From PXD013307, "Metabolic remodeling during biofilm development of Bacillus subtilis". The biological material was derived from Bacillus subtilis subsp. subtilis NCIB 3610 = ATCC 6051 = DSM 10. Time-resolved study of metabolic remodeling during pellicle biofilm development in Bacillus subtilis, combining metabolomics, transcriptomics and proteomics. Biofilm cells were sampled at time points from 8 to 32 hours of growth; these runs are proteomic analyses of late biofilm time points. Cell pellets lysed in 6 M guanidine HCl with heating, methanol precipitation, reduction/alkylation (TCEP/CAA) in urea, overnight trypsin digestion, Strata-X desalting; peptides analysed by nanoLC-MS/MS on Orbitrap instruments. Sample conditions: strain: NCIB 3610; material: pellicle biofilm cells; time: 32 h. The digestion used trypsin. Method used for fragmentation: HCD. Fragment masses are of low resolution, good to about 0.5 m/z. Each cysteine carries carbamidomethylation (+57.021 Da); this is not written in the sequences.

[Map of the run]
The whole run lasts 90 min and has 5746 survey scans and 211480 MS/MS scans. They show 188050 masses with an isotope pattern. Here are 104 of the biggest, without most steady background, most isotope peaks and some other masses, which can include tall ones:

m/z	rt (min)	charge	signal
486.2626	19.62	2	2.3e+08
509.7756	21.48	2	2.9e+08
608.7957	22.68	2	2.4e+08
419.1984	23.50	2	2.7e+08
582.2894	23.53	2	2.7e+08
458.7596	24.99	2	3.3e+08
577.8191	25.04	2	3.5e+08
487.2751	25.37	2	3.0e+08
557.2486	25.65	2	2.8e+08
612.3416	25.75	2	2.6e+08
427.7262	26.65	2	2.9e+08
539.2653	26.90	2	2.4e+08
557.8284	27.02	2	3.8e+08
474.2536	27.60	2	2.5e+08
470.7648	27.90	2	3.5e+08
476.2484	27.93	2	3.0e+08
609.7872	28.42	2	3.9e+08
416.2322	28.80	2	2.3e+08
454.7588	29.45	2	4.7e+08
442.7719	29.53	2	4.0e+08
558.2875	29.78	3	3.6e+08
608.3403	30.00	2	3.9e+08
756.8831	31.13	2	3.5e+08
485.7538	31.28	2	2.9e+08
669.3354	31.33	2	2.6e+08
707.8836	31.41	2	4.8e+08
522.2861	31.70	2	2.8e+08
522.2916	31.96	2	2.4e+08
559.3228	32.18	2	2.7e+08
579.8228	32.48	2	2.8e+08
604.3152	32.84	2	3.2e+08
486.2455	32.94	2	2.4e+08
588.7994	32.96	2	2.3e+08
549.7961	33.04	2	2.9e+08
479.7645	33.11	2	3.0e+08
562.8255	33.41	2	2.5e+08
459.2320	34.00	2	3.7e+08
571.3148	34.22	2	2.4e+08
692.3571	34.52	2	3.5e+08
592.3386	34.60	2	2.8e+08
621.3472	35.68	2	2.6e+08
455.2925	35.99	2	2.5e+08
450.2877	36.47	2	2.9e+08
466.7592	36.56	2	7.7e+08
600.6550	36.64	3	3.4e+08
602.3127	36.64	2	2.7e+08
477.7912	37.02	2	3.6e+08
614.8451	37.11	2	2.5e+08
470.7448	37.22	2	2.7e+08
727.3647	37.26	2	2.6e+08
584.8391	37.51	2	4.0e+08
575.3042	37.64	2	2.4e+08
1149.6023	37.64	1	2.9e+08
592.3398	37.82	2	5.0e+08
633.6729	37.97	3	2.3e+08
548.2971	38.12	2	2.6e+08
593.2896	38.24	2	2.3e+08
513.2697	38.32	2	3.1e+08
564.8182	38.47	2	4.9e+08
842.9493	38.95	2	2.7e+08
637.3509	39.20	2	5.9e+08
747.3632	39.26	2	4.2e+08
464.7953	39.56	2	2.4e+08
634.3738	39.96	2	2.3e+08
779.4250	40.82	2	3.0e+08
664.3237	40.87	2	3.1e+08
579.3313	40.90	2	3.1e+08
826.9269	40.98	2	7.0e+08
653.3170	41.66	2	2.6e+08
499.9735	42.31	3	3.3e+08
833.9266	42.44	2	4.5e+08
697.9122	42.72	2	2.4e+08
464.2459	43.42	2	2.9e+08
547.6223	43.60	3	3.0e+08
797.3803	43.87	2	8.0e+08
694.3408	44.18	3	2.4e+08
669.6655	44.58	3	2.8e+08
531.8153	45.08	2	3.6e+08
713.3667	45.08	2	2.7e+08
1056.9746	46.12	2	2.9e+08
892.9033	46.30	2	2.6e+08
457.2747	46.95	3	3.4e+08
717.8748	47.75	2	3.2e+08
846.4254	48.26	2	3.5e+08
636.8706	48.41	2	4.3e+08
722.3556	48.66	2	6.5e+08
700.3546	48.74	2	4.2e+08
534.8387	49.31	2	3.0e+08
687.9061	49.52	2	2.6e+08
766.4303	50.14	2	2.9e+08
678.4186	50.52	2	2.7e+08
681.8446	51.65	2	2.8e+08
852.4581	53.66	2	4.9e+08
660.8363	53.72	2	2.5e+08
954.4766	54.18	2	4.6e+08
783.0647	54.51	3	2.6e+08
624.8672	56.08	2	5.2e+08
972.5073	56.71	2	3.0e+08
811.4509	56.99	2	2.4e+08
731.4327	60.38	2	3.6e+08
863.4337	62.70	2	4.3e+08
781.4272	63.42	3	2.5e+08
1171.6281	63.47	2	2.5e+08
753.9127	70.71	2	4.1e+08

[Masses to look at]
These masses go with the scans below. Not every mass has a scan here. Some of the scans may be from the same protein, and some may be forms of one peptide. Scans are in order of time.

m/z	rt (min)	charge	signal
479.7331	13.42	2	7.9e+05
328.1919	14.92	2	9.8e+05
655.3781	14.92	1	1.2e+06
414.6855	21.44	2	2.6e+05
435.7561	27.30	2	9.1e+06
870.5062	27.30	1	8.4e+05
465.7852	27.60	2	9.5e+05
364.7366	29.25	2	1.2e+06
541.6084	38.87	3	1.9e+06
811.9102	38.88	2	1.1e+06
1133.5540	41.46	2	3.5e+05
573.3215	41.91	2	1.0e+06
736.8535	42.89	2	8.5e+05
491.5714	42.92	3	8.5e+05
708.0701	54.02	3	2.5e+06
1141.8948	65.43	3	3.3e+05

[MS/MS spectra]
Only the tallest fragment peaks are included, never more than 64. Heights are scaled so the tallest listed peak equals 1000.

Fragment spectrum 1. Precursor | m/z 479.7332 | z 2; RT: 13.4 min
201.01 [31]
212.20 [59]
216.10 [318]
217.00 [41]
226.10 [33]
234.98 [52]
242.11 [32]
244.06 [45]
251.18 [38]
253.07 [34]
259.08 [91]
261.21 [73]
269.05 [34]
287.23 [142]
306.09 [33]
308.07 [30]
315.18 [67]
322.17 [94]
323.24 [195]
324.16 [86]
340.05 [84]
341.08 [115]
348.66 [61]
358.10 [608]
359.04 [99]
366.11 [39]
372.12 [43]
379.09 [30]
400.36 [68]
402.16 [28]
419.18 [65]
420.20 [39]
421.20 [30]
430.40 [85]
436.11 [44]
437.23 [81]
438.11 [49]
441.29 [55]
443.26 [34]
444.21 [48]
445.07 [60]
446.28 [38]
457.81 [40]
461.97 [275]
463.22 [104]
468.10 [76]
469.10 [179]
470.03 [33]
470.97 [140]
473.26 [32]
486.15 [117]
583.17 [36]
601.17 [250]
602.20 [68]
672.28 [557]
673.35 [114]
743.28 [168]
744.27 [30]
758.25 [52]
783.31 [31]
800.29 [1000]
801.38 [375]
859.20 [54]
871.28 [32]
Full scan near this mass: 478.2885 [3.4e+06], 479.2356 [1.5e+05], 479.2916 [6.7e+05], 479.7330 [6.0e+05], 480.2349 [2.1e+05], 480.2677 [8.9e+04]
Top candidate: SAGAADQPNK (very high)
Protein: Lipoamide acyltransferase component of branched-chain alpha-keto acid dehydrogenase complex (bfmBB, P37942)
Fragment annotation: 216.10 b3, 244.06 y2-NH3, 259.08 a4, 261.21 y2, 269.05 b4-H2O, 287.23 b4, 340.05 b5-H2O or y3-H2O, 341.08 y3-NH3, 358.10 y3 or b5, 372.12 y7++, 436.11 y9++, 469.10 y4-NH3, 470.03 y4-NH3 M+1, 470.97 precursor-H2O++, 473.26 b6, 486.15 y4, 601.17 y5 or b7, 672.28 y6, 673.35 y6 M+1, 743.28 y7, 744.27 y7 M+1, 783.31 y8-NH3, 800.29 y8, 801.38 y8 M+1, 871.28 y9

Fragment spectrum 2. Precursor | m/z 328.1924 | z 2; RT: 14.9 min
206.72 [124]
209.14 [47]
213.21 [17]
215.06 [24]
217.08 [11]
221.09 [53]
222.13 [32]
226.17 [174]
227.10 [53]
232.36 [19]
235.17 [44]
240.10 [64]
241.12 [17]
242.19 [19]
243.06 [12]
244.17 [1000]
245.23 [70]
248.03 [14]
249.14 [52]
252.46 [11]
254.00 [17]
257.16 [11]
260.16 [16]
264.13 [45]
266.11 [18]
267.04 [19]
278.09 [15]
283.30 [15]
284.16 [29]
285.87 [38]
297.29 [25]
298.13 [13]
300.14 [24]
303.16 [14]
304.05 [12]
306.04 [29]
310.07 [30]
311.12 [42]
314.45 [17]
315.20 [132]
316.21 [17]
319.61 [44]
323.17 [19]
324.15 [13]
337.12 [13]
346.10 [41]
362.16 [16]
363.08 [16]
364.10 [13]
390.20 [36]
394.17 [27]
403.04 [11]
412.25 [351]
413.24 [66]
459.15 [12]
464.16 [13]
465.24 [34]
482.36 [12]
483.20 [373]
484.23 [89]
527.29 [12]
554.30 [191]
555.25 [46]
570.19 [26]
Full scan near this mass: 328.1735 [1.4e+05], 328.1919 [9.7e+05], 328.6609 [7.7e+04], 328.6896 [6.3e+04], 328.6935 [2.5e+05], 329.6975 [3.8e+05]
Top candidate: TAAPAPK (very high)
Protein: Lipoamide acyltransferase component of branched-chain alpha-keto acid dehydrogenase complex (bfmBB, P37942)
Fragment annotation: 206.72 y4++, 226.17 y2-H2O or b3-H2O, 244.17 y2 or b3, 315.20 y3, 394.17 b5-H2O, 412.25 y4, 413.24 y4 M+1, 483.20 y5, 484.23 y5 M+1, 554.30 y6, 555.25 y6 M+1

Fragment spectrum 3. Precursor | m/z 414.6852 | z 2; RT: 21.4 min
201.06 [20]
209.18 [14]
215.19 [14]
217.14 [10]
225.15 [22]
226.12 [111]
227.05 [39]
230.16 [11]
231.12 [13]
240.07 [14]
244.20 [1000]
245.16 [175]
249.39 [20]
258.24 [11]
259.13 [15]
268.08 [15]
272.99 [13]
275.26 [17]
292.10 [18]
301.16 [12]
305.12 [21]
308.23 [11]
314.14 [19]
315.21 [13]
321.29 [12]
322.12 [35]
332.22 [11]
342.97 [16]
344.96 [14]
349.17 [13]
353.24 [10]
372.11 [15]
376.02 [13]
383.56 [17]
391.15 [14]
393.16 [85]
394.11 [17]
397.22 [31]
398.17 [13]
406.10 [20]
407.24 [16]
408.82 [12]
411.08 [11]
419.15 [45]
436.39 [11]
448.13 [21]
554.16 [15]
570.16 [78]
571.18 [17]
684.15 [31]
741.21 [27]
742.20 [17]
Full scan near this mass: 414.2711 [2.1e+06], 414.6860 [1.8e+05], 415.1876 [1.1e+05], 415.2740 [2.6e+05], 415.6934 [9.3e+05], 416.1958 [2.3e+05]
Top candidate: unknown

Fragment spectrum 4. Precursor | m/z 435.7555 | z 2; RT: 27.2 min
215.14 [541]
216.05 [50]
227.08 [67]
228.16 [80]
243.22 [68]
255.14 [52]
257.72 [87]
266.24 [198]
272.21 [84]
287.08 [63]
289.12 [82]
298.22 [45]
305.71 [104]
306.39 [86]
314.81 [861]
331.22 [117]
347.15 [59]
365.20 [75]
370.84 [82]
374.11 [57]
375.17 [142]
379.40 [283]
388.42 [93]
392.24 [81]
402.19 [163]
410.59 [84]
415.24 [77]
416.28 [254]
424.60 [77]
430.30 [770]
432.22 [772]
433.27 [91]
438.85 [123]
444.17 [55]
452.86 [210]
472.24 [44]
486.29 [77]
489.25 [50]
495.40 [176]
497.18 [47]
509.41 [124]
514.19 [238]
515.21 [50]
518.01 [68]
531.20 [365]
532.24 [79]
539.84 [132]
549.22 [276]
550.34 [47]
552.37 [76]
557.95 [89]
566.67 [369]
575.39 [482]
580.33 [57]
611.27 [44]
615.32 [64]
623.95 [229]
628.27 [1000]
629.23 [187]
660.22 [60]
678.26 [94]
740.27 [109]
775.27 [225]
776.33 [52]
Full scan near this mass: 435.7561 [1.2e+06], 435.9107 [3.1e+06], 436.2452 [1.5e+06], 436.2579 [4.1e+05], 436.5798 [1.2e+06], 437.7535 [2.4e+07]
Top candidate: EIPVTGVR (high)
Protein: Lipoamide acyltransferase component of branched-chain alpha-keto acid dehydrogenase complex (bfmBB, P37942)
Fragment annotation: 215.14 a2, 243.22 b2, 266.24 y5++, 314.81 y6++, 331.22 y3, 432.22 y4, 433.27 y4 M+1, 514.19 y5-NH3, 515.21 y5-NH3 M+1, 531.20 y5, 532.24 y5 M+1, 611.27 y6-NH3, 628.27 y6, 629.23 y6 M+1, 678.26 b7-H2O

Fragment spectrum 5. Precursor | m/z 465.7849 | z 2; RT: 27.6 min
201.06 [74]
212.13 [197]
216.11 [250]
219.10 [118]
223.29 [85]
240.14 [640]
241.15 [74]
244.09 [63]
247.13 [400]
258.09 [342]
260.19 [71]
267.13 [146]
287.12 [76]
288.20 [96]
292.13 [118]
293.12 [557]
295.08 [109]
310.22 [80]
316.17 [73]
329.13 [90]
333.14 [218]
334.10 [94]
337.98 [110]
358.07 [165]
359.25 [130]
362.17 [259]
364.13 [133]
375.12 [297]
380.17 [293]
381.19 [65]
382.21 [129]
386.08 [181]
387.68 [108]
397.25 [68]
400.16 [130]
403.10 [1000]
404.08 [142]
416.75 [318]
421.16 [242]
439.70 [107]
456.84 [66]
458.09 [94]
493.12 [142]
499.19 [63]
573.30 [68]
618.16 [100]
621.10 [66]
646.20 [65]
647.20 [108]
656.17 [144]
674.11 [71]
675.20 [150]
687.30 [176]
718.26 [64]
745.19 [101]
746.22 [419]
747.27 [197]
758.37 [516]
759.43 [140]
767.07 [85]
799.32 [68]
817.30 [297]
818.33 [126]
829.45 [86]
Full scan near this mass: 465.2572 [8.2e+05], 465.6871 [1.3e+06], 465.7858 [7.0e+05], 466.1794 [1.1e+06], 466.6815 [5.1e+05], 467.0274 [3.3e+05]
Top candidate: TAANTIVIK (high)
Protein: Uncharacterized protein YlqD (ylqD, O31739)
Fragment annotation: 216.11 a3, 244.09 b3, 260.19 y2, 287.12 y5++, 358.07 b4, 456.84 precursor-H2O++, 573.30 y5, 687.30 y6, 758.37 y7, 759.43 y7 M+1, 829.45 y8

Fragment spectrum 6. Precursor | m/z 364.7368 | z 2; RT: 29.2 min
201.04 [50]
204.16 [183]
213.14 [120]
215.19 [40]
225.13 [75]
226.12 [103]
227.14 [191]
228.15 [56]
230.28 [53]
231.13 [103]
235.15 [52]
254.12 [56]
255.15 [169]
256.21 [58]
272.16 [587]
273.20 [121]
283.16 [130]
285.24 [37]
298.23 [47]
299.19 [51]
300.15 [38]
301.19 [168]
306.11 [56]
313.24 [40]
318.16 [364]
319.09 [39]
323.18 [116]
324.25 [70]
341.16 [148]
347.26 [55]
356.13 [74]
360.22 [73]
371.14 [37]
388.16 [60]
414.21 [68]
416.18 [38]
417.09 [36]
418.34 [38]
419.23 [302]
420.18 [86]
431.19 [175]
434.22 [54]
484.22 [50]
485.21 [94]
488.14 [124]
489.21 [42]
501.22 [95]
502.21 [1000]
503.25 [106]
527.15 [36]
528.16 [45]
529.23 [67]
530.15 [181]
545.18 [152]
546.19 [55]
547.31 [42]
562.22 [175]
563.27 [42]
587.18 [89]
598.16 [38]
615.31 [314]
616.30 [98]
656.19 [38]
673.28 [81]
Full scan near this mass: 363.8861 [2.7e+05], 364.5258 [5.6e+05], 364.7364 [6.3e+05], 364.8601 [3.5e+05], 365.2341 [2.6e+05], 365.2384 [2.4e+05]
Top candidate: LLALNGK (high)
Fragment annotation: 204.16 y2, 227.14 b2, 298.23 b3, 318.16 y3, 414.21 y4-NH3, 431.19 y4, 485.21 y5-NH3, 502.21 y5, 503.25 y5 M+1, 615.31 y6, 616.30 y6 M+1

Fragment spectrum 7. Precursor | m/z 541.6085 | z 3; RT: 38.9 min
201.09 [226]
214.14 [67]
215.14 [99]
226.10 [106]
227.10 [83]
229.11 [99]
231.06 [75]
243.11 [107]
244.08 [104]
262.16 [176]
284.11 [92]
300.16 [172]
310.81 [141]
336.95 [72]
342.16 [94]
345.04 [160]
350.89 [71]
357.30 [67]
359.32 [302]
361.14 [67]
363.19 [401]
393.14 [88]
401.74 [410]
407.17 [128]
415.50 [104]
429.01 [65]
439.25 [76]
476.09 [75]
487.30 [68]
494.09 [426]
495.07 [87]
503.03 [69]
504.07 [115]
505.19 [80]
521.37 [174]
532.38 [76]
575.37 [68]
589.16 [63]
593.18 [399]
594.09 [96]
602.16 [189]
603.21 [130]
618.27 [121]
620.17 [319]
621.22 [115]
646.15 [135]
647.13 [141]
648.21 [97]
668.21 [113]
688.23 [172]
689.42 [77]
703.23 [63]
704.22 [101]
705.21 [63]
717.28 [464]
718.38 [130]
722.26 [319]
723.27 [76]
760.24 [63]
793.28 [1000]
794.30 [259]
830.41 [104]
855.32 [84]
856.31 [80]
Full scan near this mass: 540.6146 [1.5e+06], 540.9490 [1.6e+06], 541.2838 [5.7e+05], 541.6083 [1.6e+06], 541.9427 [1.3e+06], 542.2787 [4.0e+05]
Top candidate: VNKYDPIAEVMTDK (very high)
Protein: Lipoamide acyltransferase component of branched-chain alpha-keto acid dehydrogenase complex (bfmBB, P37942)
Fragment annotation: 214.14 b2, 262.16 y2, 310.81 b5++, 342.16 b3, 359.32 b6++, 363.19 y3, 476.09 y4-H2O, 494.09 y4, 495.07 y4 M+1, 593.18 y5, 594.09 y5 M+1, 620.17 b5, 621.22 b5 M+1, 704.22 y6-H2O, 717.28 b6, 718.38 b6 M+1, 722.26 y6, 723.27 y6 M+1, 793.28 y7, 794.30 y7 M+1, 830.41 b7

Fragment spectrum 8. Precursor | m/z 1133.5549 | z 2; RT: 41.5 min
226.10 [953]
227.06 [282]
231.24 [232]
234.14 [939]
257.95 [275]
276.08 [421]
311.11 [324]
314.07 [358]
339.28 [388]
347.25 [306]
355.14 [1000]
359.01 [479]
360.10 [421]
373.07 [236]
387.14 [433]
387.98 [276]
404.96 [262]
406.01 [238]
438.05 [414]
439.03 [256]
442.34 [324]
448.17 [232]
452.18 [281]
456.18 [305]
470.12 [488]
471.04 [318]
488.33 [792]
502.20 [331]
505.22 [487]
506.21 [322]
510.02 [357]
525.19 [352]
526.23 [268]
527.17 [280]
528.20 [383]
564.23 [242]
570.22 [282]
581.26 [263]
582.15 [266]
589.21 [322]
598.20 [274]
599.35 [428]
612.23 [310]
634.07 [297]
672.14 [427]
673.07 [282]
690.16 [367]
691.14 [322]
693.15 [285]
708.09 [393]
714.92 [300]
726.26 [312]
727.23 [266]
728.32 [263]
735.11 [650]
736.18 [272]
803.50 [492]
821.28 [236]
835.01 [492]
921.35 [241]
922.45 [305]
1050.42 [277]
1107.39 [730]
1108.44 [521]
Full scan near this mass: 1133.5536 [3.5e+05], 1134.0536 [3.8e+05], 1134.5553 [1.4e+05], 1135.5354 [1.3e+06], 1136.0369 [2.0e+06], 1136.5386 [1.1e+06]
Top candidate: AIEQM[+15.9949]TMPQLGESVTEGTISK (high)
Protein: Lipoamide acyltransferase component of branched-chain alpha-keto acid dehydrogenase complex (bfmBB, P37942)
Fragment annotation: 234.14 y2, 314.07 b3, 347.25 y3, 448.17 y4, 505.22 y5, 589.21 b5, 672.14 b6-H2O, 690.16 b6, 821.28 b7, 921.35 y9, 1050.42 y10, 1107.39 y11, 1108.44 y11 M+1

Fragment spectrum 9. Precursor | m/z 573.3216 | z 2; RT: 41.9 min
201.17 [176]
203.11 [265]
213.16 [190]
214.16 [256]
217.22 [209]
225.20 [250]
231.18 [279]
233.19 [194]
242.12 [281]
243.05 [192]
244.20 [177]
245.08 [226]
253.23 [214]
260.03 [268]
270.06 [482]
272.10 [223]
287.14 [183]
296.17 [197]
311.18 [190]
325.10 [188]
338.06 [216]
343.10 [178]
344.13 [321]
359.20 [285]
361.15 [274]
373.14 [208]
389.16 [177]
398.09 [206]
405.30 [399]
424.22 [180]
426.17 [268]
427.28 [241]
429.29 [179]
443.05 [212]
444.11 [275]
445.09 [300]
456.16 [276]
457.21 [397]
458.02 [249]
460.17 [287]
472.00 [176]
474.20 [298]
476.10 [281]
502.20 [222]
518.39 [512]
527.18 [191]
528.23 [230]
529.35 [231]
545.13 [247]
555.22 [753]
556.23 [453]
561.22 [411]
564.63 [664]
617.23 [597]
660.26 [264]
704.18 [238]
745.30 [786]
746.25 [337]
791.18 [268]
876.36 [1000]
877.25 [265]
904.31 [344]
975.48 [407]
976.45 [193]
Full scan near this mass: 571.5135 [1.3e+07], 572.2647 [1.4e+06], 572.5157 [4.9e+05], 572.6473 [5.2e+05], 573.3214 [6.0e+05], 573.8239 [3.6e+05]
Top candidate: VAVMQVLTER (very high)
Protein: Uncharacterized protein YlqD (ylqD, O31739)
Fragment annotation: 242.12 a3, 270.06 b3, 373.14 a4 or y6++, 405.30 y3, 518.39 y4, 617.23 y5, 745.30 y6, 746.25 y6 M+1, 876.36 y7, 877.25 y7 M+1, 975.48 y8, 976.45 y8 M+1

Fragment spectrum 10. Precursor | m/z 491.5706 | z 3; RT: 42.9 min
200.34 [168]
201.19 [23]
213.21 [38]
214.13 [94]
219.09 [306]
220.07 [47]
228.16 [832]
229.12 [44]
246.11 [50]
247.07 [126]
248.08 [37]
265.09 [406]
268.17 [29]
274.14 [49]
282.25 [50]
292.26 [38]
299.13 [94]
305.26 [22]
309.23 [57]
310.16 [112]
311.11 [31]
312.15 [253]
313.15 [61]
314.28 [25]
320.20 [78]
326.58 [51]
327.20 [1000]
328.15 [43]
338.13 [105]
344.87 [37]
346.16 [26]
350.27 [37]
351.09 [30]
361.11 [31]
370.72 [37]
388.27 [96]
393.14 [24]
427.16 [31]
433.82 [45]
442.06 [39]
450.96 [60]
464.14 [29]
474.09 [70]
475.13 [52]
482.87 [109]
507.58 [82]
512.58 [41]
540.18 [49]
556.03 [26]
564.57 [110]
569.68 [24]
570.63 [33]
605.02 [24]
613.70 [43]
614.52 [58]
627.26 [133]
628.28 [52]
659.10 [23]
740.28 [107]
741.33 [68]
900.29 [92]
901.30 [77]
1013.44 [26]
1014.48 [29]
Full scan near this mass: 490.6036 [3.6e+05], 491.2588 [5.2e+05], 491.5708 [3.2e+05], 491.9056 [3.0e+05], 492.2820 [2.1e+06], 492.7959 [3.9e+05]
Top candidate: DMVNLCLSLDHR (very high)
Protein: Lipoamide acyltransferase component of branched-chain alpha-keto acid dehydrogenase complex (bfmBB, P37942)
Fragment annotation: 214.13 y3++, 219.09 a2, 247.07 b2, 312.15 y2, 346.16 b3, 427.16 y3, 507.58 y8++, 540.18 y4, 564.57 y9++, 627.26 y5, 628.28 y5 M+1, 740.28 y6, 900.29 y7, 1013.44 y8

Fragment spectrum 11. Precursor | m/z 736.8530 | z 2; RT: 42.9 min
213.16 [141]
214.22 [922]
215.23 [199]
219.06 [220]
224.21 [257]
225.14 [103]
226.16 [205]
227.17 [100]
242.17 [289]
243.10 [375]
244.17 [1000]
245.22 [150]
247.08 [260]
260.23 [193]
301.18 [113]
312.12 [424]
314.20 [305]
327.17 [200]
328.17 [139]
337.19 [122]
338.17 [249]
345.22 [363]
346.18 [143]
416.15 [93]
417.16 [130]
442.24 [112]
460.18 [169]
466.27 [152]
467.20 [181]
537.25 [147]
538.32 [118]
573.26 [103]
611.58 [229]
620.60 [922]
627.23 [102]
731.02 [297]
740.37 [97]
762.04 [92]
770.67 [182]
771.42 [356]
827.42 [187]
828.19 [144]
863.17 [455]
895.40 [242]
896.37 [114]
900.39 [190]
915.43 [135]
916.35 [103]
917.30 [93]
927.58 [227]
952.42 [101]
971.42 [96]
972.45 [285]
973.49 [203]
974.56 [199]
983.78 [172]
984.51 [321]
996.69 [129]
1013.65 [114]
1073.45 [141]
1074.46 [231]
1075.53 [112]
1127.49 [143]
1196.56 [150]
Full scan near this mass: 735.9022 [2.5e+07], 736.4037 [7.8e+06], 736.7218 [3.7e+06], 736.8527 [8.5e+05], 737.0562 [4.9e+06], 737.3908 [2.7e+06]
Same neutral mass as scan 10, in a different charge state and at about the same time. Recurring here: that scan's b2, y2, y5, y6, y7 and y8.
Top candidate: DMVNLCLSLDHR (high)
Protein: Lipoamide acyltransferase component of branched-chain alpha-keto acid dehydrogenase complex (bfmBB, P37942)
Fragment annotation: 219.06 a2, 247.08 b2, 312.12 y2, 442.24 b4-H2O, 460.18 b4, 573.26 b5, 627.23 y5, 740.37 y6, 900.39 y7, 915.43 b8-H2O, 1013.65 y8, 1127.49 y9

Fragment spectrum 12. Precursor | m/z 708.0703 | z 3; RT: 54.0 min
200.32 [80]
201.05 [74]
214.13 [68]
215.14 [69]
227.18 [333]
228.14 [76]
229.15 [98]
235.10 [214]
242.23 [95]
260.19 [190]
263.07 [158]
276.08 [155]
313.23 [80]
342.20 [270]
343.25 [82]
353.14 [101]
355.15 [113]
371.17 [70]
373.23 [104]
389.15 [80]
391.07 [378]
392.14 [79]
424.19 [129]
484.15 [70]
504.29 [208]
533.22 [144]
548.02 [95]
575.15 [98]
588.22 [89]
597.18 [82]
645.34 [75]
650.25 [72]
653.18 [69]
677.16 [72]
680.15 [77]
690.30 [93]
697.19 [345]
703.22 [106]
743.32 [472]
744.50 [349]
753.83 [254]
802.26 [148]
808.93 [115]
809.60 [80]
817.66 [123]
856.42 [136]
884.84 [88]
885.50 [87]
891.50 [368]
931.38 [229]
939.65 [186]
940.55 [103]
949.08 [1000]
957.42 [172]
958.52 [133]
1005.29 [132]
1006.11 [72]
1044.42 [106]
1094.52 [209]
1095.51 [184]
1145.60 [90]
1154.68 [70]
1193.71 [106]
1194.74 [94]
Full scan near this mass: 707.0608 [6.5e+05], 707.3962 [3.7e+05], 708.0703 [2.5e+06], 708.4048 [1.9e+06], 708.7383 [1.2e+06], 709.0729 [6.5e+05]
Top candidate: IIDFQIAQVHTLPLGSELK (very high)
Protein: Uncharacterized protein YlqD (ylqD, O31739)
Fragment annotation: 227.18 b2, 260.19 y2, 342.20 b3, 371.17 y3-H2O, 389.15 y3, 533.22 y5, 548.02 y10++, 597.18 y11++, 690.30 b12++, 697.19 y13++, 743.32 y7, 753.83 y14++, 817.66 y15++, 856.42 y8, 957.42 y9, 958.52 y9 M+1, 1005.29 y18++, 1094.52 y10, 1095.51 y10 M+1, 1193.71 y11, 1194.74 y11 M+1

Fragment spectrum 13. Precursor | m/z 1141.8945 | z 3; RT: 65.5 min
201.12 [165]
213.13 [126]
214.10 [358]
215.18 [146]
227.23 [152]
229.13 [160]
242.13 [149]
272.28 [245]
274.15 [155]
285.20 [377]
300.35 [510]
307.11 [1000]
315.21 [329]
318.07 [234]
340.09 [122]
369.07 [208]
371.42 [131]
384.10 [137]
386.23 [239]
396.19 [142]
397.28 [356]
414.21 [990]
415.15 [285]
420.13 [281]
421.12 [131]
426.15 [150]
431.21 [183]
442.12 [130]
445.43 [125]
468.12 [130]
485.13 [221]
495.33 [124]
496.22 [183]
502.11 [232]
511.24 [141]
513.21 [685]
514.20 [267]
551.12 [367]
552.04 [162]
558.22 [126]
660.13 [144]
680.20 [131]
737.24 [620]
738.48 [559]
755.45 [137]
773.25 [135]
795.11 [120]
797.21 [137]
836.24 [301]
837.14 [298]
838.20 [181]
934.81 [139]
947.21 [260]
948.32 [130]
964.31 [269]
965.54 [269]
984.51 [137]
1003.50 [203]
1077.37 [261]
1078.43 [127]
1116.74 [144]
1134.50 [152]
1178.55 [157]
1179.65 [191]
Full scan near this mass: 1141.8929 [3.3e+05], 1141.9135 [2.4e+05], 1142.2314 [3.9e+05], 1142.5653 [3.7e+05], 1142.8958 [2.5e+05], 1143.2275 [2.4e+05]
Top candidate: VNAEVPSSFTGTITELVGEEGQTLQVGEMICK (high)
Protein: Lipoamide acyltransferase component of branched-chain alpha-keto acid dehydrogenase complex (bfmBB, P37942)
Fragment annotation: 214.10 b2, 285.20 b3, 307.11 y2, 369.07 y6++, 396.19 b4-H2O, 414.21 b4, 415.15 b4 M+1, 420.13 y3, 496.22 b5-NH3, 513.21 b5, 514.20 b5 M+1, 551.12 y4, 552.04 y4 M+1, 680.20 y5, 737.24 y6, 836.24 y7, 964.31 y8, 1077.37 y9, 1078.43 y9 M+1, 1178.55 y10

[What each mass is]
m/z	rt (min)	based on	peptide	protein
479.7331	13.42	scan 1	SAGAADQPNK	bfmBB
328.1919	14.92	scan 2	TAAPAPK	bfmBB
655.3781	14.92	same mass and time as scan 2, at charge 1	TAAPAPK	bfmBB
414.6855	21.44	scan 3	not assigned	-
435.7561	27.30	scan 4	EIPVTGVR	bfmBB
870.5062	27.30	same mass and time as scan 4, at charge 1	EIPVTGVR	bfmBB
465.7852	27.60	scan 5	TAANTIVIK	ylqD
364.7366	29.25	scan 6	LLALNGK	-
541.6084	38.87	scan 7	VNKYDPIAEVMTDK	bfmBB
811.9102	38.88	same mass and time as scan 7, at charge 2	VNKYDPIAEVMTDK	bfmBB
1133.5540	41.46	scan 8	AIEQM[+15.9949]TMPQLGESVTEGTISK	bfmBB
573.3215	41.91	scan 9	VAVMQVLTER	ylqD
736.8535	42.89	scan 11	DMVNLCLSLDHR	bfmBB
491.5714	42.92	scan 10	DMVNLCLSLDHR	bfmBB
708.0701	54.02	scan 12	IIDFQIAQVHTLPLGSELK	ylqD
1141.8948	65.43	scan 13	VNAEVPSSFTGTITELVGEEGQTLQVGEMICK	bfmBB

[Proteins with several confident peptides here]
- Scans 1, 2, 4, 7, 8, 10, 11 and 13: 7 peptides of Lipoamide acyltransferase component of branched-chain alpha-keto acid dehydrogenase complex (bfmBB, P37942). These scans cover residues 2-22, 31-76, 105-114, 168-174, 196-203 and 385-396 of its 424 residues.
- Scans 5, 9 and 12: 3 peptides of Uncharacterized protein YlqD (ylqD, O31739). These scans cover residues 7-16, 72-90 and 110-118 of its 128 residues.